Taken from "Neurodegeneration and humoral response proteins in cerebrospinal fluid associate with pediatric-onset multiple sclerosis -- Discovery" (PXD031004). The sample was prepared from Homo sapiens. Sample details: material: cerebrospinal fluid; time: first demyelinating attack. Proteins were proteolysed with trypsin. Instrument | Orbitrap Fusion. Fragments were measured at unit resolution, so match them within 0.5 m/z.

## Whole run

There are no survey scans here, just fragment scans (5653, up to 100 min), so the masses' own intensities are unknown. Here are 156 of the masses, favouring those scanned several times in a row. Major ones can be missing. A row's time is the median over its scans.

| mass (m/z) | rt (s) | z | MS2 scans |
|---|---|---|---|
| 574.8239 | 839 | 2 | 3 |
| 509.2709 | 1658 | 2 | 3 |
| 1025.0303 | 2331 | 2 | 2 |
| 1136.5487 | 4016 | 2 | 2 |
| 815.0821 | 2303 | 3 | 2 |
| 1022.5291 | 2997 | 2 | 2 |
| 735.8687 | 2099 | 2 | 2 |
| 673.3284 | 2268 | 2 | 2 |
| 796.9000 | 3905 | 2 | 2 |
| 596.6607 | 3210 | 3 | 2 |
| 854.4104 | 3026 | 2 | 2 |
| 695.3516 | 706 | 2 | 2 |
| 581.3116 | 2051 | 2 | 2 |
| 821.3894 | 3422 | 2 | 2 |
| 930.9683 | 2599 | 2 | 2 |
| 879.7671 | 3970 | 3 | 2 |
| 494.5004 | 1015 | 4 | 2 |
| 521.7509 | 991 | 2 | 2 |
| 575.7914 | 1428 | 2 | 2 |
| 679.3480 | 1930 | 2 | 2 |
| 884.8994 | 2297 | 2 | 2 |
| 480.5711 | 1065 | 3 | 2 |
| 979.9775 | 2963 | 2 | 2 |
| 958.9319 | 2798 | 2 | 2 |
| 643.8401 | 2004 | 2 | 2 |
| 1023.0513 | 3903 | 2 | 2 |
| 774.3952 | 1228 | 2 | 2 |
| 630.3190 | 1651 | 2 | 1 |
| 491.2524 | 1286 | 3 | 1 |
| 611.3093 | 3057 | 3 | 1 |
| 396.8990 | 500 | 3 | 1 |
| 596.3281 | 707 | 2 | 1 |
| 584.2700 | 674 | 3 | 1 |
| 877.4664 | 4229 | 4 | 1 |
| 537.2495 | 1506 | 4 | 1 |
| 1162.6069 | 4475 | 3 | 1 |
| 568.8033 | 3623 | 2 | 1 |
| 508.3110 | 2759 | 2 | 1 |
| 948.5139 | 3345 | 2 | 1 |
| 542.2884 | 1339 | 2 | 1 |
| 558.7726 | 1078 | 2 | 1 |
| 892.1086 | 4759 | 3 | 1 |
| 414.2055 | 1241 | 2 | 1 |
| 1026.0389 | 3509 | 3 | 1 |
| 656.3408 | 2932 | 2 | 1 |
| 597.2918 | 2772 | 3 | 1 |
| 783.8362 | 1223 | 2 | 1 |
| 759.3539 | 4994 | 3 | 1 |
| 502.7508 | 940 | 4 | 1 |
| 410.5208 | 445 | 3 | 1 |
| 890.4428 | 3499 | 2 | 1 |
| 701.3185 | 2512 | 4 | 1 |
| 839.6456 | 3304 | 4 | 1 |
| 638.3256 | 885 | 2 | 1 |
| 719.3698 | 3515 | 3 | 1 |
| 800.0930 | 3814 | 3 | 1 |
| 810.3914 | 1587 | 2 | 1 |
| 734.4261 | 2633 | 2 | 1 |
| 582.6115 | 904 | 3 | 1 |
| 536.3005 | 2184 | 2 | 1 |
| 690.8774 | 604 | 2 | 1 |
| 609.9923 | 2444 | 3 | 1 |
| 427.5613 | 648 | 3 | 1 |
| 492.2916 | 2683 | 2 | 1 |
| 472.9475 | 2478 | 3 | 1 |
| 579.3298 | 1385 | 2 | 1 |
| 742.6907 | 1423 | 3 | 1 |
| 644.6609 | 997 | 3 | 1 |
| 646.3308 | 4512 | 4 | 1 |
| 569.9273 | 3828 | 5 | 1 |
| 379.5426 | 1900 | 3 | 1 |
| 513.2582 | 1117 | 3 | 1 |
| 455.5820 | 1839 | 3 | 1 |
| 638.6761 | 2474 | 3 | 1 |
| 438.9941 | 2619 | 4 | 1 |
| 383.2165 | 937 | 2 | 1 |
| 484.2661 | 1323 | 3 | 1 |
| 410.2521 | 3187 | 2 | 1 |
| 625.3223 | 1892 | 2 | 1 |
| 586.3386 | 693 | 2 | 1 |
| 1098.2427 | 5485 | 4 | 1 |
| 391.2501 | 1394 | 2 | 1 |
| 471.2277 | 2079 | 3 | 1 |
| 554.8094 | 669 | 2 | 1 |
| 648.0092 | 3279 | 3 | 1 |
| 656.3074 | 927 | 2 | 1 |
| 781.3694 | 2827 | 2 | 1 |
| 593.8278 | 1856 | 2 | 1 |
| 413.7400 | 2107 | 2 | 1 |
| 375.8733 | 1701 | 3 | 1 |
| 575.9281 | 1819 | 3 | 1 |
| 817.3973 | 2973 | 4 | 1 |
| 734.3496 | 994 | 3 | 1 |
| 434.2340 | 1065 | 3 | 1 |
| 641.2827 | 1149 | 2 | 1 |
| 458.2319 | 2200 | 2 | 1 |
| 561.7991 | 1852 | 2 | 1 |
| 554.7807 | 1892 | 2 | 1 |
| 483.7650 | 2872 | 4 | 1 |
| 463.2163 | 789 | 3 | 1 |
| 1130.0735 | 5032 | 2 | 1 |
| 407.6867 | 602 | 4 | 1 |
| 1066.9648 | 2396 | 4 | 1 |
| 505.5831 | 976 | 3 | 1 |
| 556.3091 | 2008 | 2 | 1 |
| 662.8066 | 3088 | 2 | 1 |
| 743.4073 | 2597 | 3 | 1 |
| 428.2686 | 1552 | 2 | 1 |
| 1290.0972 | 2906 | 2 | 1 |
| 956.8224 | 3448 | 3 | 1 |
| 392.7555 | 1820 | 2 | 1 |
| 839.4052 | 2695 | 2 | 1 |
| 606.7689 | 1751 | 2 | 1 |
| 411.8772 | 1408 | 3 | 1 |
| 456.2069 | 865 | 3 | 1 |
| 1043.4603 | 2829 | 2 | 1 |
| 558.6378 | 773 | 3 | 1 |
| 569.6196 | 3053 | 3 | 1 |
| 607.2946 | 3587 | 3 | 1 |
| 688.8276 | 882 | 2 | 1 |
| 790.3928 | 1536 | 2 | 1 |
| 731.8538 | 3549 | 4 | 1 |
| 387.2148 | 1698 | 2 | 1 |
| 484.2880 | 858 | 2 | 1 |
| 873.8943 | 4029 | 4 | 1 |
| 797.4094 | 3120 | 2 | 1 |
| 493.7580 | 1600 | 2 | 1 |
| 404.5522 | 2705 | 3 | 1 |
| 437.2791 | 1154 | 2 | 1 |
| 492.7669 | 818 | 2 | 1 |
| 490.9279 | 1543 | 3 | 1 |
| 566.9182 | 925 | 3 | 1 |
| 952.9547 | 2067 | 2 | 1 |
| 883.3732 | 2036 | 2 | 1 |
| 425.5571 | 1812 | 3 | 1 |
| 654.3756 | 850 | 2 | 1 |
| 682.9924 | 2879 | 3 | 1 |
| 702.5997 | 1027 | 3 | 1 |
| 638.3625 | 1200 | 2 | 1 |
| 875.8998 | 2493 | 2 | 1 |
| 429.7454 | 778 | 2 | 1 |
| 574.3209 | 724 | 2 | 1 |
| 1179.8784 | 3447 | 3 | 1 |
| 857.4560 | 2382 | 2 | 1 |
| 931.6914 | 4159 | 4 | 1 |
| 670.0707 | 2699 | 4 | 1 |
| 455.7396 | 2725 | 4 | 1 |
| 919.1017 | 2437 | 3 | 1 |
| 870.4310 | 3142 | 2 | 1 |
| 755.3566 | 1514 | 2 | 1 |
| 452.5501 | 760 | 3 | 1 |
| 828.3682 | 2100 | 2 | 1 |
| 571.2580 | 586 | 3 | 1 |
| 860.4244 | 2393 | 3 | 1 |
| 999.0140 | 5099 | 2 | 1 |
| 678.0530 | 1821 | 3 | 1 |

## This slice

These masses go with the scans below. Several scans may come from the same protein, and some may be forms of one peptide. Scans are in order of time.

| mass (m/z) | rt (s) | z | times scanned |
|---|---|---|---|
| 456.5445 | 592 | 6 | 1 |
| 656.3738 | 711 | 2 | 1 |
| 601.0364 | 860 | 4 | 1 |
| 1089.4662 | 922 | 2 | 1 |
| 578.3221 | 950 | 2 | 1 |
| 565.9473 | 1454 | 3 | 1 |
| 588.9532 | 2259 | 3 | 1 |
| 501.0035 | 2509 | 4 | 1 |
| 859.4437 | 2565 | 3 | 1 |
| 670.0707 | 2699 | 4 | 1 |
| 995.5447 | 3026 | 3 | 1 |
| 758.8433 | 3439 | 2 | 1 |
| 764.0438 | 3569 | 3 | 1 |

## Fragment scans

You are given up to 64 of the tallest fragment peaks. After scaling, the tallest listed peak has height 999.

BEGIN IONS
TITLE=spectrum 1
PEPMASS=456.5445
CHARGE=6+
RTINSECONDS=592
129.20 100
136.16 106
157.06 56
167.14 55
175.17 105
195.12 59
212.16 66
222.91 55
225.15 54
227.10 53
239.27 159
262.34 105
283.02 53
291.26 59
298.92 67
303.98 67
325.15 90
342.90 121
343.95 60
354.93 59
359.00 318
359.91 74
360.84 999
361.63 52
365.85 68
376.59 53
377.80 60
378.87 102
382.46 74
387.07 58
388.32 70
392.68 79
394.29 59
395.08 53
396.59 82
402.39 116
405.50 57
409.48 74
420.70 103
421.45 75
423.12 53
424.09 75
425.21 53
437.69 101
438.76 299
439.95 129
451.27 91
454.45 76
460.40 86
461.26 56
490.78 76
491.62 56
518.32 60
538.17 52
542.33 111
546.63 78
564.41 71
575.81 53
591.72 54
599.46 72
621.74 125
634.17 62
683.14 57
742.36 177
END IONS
Ranking:
1. GKDSYETSQLDDQSAETHSHKQSR [90%]
Annotation: 136.16 immonium Y; 175.17 y1; 262.34 y2; 388.32 b4; 518.32 y4; 742.36 y6

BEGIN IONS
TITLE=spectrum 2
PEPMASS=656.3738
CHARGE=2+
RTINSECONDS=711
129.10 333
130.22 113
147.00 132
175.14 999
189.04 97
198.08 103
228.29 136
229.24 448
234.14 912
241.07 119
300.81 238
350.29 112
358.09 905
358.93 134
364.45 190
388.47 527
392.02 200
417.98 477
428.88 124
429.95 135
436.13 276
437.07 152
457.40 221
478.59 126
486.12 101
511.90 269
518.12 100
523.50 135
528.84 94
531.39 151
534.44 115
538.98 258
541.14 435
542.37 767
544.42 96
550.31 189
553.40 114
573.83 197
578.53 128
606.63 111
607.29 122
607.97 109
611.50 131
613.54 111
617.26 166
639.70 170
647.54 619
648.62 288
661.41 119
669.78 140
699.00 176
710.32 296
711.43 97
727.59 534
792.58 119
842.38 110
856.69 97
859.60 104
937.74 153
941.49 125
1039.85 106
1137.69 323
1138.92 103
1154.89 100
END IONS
Ranking:
1. VEEVKPLEGRR [99%]
Annotation: 175.14 y1; 229.24 b2; 358.09 b3; 358.93 b3+i; 364.45 y6²⁺; 388.47 y3; 457.40 b4; 542.37 y9²⁺; 613.54 y5-NH3; 647.54 precursor-H2O²⁺; 727.59 y6; 937.74 y8-NH3; 1137.69 b10

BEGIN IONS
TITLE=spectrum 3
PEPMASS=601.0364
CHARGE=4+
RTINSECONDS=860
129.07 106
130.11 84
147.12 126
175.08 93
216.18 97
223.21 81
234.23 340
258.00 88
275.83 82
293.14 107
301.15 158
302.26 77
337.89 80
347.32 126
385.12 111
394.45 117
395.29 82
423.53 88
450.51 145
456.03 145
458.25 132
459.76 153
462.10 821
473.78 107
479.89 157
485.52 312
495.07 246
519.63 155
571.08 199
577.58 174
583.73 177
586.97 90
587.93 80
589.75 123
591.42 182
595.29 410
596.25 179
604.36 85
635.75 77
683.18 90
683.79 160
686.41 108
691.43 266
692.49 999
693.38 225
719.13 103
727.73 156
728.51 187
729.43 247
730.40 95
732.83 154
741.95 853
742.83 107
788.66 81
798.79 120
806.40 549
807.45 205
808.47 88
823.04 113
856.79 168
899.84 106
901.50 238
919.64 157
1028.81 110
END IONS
Ranking:
1. RKANDESNEHSDVIDSQELSK [99%]
Annotation: 129.07 y1-H2O or a1; 147.12 y1; 216.18 y2-H2O; 234.23 y2; 347.32 y3; 458.25 b8²⁺ or y4-H2O; 462.10 b12³⁺; 591.42 b10²⁺; 604.36 y5; 691.43 y6; 692.49 b12²⁺; 741.95 b13²⁺; 798.79 b14²⁺; 806.40 y7; 807.45 y7+i; 901.50 y8-H2O; 919.64 y8

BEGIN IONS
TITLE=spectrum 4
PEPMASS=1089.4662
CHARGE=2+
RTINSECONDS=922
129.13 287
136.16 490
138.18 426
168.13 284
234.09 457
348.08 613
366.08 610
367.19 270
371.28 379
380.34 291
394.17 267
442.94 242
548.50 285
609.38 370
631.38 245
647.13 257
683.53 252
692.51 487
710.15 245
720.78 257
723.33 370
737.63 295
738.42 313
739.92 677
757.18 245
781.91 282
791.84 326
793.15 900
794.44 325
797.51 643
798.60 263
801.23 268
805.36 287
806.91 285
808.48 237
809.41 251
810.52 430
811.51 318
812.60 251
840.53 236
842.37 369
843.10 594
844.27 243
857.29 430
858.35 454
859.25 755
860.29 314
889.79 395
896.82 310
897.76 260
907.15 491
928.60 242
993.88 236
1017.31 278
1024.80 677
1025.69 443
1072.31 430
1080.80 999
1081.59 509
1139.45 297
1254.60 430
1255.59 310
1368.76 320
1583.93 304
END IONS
Ranking:
1. DSYETSQLDDQSAETHSHK [99%]
Annotation: 129.13 y1-H2O; 136.16 immonium Y; 348.08 b3-H2O; 366.08 b3; 371.28 y3; 609.38 y5; 738.42 y6; 791.84 y14²⁺; 794.44 b7-NH3; 809.41 y7; 842.37 y15²⁺; 907.15 y16²⁺; 1080.80 precursor-H2O²⁺; 1139.45 y10; 1254.60 y11; 1255.59 y11+i

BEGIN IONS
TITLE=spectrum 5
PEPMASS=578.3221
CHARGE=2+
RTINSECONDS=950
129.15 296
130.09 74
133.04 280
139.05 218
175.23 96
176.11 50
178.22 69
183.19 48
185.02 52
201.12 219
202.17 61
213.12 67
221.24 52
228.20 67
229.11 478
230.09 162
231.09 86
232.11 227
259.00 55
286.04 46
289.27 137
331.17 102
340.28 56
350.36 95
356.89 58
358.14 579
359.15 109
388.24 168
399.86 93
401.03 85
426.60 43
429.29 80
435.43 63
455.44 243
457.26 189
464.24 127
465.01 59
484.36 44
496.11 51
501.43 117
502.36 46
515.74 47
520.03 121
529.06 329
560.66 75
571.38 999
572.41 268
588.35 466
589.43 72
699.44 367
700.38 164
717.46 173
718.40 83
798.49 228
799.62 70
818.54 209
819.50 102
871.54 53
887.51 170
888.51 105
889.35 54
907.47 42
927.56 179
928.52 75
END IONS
Relative to scan 2, this peptide measures about 156.10 Da lighter. Shared peaks include scan 2's b2, b3, b4 and y1. Shifted by that mass, divided by the ion's charge: scan 2's y3 to 232.11 (y2 here), y6 to 571.38 (y5 here), y9²⁺ to 464.24 (y8²⁺ here).
Ranking:
1. VEEVKPLEGR [99%]
Annotation: 175.23 y1; 201.12 a2; 229.11 b2; 232.11 y2; 340.28 b3-H2O; 350.36 y6²⁺; 358.14 b3; 359.15 b3+i; 399.86 y7²⁺; 429.29 a4; 455.44 y8-H2O²⁺; 457.26 b4; 464.24 y8²⁺; 529.06 y9²⁺; 571.38 y5; 572.41 y5+i; 699.44 y6; 700.38 y6+i; 798.49 y7; 799.62 y7+i; 907.47 b8-NH3; 927.56 y8; 928.52 y8+i

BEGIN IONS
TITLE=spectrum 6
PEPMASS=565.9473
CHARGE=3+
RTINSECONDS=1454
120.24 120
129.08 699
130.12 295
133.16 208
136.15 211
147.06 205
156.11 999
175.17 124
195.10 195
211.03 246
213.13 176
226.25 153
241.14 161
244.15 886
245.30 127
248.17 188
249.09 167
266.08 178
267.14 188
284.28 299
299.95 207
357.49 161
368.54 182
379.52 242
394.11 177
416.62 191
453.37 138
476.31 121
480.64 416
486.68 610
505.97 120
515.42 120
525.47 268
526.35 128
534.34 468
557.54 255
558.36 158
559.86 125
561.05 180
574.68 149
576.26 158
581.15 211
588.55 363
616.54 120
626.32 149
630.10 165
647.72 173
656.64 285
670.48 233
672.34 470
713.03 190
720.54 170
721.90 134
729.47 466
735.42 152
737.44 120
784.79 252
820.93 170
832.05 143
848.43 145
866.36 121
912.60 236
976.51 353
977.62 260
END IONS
Ranking:
1. KYFHHNSDFYIPK [99%]
Annotation: 120.24 immonium F; 129.08 y1-H2O; 136.15 immonium Y; 147.06 y1; 226.25 y2-H2O; 244.15 y2; 357.49 b5²⁺ or y3; 515.42 b8²⁺; 561.05 y9²⁺; 576.26 b4; 588.55 b9²⁺; 670.48 b10²⁺

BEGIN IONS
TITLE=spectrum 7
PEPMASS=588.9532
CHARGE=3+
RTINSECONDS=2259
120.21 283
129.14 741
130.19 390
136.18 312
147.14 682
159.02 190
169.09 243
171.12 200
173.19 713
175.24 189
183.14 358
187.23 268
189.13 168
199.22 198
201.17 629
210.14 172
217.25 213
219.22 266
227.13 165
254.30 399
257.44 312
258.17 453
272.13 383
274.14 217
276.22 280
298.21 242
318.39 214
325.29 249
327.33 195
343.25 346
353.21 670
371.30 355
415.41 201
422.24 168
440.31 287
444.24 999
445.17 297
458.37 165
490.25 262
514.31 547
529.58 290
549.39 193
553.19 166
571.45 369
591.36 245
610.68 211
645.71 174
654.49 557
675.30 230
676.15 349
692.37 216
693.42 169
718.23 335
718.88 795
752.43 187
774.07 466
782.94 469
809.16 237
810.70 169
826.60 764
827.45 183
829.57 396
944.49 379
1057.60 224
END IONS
Ranking:
1. LSEGASYLDHTFPAEK [99%]
Annotation: 120.21 immonium F; 129.14 y1-H2O; 136.18 immonium Y; 147.14 y1; 173.19 a2; 183.14 b2-H2O; 201.17 b2; 276.22 y2; 353.21 y9³⁺; 415.41 y7²⁺; 440.31 b5-H2O; 444.24 y4; 445.17 y4+i; 458.37 b5; 529.58 y9²⁺; 591.36 y5; 654.49 y11²⁺; 692.37 y6; 718.23 y13²⁺; 782.94 y14²⁺; 826.60 y15²⁺; 829.57 y7; 944.49 y8; 1057.60 y9

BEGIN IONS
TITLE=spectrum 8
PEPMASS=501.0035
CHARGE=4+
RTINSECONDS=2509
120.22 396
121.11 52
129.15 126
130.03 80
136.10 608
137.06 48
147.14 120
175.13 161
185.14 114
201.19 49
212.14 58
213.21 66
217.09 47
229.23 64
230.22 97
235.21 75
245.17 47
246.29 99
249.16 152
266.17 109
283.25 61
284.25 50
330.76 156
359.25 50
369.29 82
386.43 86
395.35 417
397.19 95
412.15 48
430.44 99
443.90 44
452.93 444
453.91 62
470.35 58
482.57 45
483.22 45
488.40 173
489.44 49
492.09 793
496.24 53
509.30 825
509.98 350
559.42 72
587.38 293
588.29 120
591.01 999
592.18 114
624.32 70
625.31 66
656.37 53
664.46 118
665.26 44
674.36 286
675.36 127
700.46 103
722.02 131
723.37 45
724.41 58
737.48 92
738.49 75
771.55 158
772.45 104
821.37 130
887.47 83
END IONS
Ranking:
1. KTSLEDFYLDEERTVR [99%]
Annotation: 120.22 immonium F; 136.10 immonium Y; 175.13 y1; 212.14 b2-H2O; 213.21 b2-NH3; 230.22 b2; 266.17 y4²⁺; 330.76 y5²⁺; 395.35 y6²⁺; 430.44 b4; 452.93 y7²⁺; 509.30 y8²⁺; 559.42 b5; 591.01 y9²⁺; 656.37 b6-H2O; 664.46 y10²⁺; 674.36 b6; 675.36 b6+i; 722.02 y11²⁺; 821.37 b7; 887.47 y7-NH3

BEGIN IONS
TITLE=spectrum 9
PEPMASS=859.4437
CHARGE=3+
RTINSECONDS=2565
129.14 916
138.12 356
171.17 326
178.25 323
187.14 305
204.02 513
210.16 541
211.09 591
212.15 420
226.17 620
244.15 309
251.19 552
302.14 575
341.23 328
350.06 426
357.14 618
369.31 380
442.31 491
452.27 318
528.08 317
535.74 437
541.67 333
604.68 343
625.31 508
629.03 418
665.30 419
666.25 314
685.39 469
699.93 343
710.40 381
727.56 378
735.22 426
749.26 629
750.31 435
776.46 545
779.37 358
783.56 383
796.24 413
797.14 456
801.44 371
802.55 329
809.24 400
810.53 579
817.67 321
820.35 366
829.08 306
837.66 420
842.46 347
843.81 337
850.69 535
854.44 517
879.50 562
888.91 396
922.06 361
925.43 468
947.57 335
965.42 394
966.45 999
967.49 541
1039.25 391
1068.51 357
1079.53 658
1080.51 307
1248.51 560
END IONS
Ranking:
1. LHVSHKVPGDVSLQLSTLEMDDR [90%]
Annotation: 251.19 b2; 629.03 b12²⁺; 665.30 y5; 685.39 b13²⁺; 801.44 b7 or b22³⁺; 879.50 y7; 888.91 y16²⁺; 966.45 y8; 967.49 y8+i; 1079.53 y9; 1080.51 y9+i

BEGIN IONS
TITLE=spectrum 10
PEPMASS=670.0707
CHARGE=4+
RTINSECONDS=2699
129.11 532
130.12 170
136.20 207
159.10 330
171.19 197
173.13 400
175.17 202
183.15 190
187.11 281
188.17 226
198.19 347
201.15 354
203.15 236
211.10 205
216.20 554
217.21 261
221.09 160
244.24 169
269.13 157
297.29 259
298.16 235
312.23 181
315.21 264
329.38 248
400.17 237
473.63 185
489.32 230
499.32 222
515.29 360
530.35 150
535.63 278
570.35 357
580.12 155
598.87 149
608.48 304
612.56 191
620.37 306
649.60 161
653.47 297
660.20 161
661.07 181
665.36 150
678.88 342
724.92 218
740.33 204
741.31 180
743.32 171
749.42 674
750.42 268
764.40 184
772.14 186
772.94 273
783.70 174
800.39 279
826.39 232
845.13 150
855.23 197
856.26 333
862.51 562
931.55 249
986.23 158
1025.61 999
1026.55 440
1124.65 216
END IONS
Ranking:
1. LSEGASYLDHTFPAEKMDDAVAPGR [99%]
Annotation: 136.20 immonium Y; 173.13 a2; 175.17 y1; 183.15 b2-H2O; 201.15 b2; 312.23 y3-NH3 or b3-H2O; 329.38 y3; 400.17 y4; 499.32 y5; 570.35 y6; 678.88 y13²⁺; 783.70 y22³⁺ or b22³⁺; 800.39 y8; 931.55 y9

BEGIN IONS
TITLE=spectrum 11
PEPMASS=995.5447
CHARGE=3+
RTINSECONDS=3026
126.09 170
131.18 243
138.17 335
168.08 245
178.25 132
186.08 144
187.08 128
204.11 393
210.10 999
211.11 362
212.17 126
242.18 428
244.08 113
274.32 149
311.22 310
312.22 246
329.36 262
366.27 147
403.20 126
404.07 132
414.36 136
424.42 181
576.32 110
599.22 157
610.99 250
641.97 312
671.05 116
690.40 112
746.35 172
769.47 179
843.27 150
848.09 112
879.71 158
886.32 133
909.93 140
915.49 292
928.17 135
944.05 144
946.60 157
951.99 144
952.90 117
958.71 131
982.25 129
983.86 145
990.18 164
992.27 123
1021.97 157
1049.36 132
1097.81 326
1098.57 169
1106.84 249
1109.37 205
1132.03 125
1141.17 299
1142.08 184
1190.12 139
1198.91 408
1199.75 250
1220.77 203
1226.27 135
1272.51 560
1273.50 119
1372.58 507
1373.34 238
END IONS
Ranking:
1. LQSLFDSPDFSKITGKPIKLTQVEHR [90%]
Annotation: 242.18 b2; 311.22 b3-H2O; 329.36 b3; 414.36 a4; 610.99 y10²⁺; 769.47 y6; 915.49 y24³⁺; 1049.36 y18²⁺; 1097.81 y19²⁺; 1141.17 y20²⁺; 1198.91 y21²⁺; 1220.77 y10; 1272.51 y22²⁺; 1372.58 y24²⁺

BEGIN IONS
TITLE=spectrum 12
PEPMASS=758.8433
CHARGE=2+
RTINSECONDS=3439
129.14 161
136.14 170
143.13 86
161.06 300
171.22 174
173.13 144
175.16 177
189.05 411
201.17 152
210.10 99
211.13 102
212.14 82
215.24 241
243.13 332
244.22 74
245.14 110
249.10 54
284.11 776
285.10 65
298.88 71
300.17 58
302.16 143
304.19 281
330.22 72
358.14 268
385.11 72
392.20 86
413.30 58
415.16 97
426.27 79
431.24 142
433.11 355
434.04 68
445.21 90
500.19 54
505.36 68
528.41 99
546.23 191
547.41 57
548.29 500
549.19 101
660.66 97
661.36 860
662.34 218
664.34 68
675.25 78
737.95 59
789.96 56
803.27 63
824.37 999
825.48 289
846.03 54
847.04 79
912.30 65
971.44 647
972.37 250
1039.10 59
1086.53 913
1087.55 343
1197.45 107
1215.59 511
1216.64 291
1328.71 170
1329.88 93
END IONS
Ranking:
1. TSLEDFYLDEER [99%]
Annotation: 136.14 immonium Y; 161.06 a2; 171.22 b2-H2O; 175.16 y1; 189.05 b2; 284.11 b3-H2O; 302.16 b3; 304.19 y2; 413.30 b4-H2O; 415.16 y3-H2O; 431.24 b4; 433.11 y3; 434.04 y3+i; 528.41 b5-H2O; 546.23 b5; 547.41 b5+i; 548.29 y4; 549.19 y4+i; 661.36 y5; 662.34 y5+i; 675.25 b6-H2O; 824.37 y6; 825.48 y6+i; 971.44 y7; 972.37 y7+i; 1086.53 y8; 1087.55 y8+i; 1197.45 y9-H2O; 1215.59 y9; 1216.64 y9+i; 1328.71 y10; 1329.88 y10+i

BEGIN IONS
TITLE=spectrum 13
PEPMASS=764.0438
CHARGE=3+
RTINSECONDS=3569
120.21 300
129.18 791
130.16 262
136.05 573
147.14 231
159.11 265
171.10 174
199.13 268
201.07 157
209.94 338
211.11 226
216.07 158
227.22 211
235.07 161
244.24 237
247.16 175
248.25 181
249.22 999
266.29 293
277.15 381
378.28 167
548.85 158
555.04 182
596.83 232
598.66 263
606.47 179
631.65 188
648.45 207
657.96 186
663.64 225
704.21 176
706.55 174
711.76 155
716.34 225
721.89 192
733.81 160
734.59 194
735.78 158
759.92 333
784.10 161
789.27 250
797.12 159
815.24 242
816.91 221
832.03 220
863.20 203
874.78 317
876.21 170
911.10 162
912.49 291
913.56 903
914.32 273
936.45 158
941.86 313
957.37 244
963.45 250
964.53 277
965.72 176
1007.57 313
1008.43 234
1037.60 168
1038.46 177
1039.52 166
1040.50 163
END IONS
Ranking:
1. IYTSPTWSAFVTDSSWSARK [90%]
Annotation: 120.21 immonium F; 129.18 y1-H2O; 136.05 immonium Y; 147.14 y1; 159.11 immonium W; 249.22 a2; 277.15 b2; 378.28 b3; 716.34 y6-H2O; 734.59 y6; 913.56 y16²⁺; 936.45 y8 or b8; 957.37 y17²⁺; 1007.57 b9 or y18²⁺; 1037.60 y9

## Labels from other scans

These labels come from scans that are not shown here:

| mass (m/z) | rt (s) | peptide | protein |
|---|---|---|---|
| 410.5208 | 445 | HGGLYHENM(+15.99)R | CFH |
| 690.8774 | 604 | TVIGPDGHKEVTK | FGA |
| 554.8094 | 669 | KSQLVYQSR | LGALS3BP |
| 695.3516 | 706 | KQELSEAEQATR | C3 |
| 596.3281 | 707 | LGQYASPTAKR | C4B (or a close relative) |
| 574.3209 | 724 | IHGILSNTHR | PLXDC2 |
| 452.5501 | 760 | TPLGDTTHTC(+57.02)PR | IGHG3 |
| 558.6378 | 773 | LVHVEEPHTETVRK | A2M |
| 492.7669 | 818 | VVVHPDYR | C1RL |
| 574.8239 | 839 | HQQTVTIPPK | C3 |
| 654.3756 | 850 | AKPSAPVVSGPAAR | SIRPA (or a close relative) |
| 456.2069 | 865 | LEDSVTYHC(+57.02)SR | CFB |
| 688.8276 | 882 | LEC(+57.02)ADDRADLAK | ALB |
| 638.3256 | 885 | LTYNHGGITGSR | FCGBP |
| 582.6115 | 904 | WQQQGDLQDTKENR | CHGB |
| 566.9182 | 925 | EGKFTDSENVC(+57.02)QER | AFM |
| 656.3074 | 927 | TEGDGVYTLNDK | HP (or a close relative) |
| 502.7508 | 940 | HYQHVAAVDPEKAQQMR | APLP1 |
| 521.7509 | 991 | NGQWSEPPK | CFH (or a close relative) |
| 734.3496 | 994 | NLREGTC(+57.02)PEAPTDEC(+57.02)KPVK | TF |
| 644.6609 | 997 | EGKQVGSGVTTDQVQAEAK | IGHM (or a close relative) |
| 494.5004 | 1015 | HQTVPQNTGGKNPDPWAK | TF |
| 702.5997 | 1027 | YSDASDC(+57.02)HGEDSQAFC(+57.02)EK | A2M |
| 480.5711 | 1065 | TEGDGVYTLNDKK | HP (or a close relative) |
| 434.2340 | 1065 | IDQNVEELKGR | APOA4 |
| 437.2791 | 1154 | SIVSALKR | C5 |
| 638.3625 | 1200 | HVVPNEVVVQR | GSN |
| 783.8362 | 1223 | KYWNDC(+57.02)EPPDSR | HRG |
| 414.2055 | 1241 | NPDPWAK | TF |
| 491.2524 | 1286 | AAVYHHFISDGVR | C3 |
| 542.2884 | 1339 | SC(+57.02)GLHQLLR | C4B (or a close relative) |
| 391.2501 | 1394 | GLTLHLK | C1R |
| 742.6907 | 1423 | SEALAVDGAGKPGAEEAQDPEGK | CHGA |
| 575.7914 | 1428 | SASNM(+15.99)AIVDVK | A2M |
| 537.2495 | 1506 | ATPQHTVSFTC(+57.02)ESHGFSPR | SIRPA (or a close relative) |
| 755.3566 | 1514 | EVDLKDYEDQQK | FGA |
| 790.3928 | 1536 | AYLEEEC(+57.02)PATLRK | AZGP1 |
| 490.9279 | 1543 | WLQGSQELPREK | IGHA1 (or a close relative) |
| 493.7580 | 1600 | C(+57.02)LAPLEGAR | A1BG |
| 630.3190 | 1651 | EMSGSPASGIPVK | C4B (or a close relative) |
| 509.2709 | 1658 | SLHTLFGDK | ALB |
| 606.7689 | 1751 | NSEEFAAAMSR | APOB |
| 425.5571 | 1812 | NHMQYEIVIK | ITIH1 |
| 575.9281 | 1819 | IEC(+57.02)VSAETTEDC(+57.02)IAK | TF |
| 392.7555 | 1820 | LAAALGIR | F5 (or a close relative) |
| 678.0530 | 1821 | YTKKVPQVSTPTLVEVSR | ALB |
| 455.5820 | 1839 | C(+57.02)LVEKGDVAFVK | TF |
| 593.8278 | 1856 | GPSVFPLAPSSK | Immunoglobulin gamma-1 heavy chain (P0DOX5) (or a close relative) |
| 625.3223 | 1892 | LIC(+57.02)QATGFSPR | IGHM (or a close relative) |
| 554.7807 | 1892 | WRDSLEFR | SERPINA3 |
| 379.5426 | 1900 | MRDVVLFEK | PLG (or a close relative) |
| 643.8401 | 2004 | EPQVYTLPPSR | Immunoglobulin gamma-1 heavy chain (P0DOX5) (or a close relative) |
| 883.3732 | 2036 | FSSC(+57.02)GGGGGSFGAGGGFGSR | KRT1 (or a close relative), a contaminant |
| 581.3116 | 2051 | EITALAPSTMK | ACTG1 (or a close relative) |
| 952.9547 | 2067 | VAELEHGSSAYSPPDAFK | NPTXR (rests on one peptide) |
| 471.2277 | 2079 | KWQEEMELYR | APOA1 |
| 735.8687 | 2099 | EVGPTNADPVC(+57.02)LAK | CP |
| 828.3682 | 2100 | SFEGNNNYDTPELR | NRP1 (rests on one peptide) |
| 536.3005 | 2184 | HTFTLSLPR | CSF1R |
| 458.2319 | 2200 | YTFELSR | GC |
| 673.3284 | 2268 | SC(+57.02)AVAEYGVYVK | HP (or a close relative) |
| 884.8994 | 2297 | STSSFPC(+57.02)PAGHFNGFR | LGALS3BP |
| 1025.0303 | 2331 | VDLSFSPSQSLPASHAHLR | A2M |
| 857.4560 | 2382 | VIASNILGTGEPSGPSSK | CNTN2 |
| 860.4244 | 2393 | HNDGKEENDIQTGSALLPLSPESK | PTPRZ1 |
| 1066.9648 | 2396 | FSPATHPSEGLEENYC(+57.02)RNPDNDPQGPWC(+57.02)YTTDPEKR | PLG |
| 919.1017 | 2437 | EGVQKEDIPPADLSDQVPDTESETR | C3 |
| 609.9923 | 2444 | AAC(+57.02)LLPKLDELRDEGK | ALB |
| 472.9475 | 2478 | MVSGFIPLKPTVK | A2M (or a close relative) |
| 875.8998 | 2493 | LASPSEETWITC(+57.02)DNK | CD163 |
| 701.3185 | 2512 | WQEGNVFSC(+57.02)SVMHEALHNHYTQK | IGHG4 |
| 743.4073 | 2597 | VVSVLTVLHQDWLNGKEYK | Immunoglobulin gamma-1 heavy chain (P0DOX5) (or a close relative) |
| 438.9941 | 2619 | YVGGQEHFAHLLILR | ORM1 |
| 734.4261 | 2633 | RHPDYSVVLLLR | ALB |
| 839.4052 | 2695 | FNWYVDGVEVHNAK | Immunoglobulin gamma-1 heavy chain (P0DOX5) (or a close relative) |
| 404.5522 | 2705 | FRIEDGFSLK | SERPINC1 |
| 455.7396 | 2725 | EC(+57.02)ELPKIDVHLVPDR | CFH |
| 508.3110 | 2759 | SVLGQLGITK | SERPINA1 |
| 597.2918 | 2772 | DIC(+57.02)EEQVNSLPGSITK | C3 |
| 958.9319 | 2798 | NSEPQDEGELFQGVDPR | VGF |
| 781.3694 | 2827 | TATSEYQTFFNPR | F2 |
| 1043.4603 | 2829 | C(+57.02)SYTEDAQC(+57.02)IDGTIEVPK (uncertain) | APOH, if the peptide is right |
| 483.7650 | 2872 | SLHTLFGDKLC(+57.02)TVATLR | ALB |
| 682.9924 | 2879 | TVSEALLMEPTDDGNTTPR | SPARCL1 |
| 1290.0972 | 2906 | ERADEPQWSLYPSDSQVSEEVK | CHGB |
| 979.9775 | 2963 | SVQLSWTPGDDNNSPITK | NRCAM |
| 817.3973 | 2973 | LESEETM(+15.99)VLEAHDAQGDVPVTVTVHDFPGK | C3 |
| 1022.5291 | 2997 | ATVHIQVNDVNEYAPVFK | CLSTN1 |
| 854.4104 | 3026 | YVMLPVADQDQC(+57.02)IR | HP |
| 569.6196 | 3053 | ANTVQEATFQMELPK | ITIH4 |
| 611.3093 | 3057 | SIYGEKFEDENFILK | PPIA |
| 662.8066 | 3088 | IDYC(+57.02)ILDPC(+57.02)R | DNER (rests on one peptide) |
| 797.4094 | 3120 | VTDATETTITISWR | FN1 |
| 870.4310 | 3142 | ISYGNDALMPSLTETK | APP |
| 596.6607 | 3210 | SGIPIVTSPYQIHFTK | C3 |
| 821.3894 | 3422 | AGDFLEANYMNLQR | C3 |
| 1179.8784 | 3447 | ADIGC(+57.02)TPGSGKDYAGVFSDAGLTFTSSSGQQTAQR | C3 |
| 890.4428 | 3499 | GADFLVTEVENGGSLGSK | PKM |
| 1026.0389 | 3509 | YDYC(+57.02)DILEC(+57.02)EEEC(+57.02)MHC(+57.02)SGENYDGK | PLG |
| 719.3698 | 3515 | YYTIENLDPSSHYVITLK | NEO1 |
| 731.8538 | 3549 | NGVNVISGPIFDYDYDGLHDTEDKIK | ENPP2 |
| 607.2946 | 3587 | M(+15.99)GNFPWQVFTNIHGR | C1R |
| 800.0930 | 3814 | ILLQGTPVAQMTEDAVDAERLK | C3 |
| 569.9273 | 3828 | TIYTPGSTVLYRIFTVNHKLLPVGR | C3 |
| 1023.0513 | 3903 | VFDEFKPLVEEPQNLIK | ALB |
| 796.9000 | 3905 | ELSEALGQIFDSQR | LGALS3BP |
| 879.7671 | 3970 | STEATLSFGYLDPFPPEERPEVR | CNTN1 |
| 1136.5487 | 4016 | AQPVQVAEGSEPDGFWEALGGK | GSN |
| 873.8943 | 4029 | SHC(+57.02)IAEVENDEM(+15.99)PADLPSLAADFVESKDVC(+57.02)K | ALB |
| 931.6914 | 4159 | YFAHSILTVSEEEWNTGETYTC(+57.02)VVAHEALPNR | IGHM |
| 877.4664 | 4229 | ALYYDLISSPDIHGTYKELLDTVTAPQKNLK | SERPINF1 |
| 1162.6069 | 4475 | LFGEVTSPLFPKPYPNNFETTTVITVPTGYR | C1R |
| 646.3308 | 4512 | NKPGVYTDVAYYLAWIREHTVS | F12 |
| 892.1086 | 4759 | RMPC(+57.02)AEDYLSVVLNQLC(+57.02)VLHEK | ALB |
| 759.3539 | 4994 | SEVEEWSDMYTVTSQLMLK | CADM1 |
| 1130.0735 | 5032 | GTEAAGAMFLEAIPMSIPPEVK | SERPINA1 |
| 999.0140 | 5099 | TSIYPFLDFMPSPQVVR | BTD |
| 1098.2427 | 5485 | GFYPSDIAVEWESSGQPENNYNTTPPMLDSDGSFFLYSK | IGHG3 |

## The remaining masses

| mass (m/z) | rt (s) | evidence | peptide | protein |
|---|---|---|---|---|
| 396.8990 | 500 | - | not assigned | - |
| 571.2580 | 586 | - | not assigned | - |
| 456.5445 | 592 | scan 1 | GKDSYETSQLDDQSAETHSHKQSR | SPP1 |
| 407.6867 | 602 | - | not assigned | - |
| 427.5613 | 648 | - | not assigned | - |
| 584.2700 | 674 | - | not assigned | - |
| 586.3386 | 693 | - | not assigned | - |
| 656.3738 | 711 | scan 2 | VEEVKPLEGRR | CHL1 |
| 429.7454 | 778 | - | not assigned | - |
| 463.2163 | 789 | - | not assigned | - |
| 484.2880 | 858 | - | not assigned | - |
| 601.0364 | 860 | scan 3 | RKANDESNEHSDVIDSQELSK | SPP1 |
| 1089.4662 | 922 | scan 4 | DSYETSQLDDQSAETHSHK | SPP1 |
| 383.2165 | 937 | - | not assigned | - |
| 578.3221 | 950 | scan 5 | VEEVKPLEGR | CHL1 |
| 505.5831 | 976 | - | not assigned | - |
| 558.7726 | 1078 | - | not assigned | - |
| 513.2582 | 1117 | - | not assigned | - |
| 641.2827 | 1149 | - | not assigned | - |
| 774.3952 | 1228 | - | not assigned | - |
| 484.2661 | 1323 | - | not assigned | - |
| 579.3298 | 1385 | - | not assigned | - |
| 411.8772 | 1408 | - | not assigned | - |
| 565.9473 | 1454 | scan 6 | KYFHHNSDFYIPK | FCGR3A |
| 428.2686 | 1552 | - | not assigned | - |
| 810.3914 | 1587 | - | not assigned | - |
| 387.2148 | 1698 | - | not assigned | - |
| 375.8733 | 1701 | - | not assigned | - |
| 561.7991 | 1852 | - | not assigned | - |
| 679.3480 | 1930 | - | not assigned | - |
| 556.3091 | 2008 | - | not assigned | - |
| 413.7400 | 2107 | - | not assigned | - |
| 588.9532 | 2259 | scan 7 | LSEGASYLDHTFPAEK | F5 |
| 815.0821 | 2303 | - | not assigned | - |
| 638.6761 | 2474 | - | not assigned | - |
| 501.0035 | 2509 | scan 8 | KTSLEDFYLDEERTVR | SERPINF1 |
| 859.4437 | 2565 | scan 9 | LHVSHKVPGDVSLQLSTLEMDDR | VSIG4 |
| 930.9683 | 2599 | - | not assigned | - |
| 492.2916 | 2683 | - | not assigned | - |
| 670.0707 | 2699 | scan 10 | LSEGASYLDHTFPAEKMDDAVAPGR | F5 |
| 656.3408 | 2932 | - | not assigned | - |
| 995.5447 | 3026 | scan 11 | LQSLFDSPDFSKITGKPIKLTQVEHR | SERPINF1 |
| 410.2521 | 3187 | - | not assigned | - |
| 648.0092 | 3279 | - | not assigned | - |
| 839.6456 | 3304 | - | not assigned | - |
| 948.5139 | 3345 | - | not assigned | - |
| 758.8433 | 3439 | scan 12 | TSLEDFYLDEER | SERPINF1 |
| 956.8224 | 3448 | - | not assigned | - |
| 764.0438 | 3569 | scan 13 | IYTSPTWSAFVTDSSWSARK | LGALS3BP |
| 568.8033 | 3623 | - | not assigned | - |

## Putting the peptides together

- Scans 1, 3 and 4: 3 peptides of Osteopontin (SPP1, P10451). These scans cover residues 221-244 and 248-268 of its 314 residues.
- Scans 2 and 5: 2 peptides of Neural cell adhesion molecule L1-like protein (CHL1, O00533). These scans cover residues 460-470 of its 1208 residues.
- Scans 7 and 10: 2 peptides of Coagulation factor V (F5, P12259). These scans cover residues 122-146 of its 2224 residues.
- Scans 8, 11 and 12: 3 peptides of Pigment epithelium-derived factor (SERPINF1, P36955). These scans cover residues 225-240 and 334-359 of its 418 residues.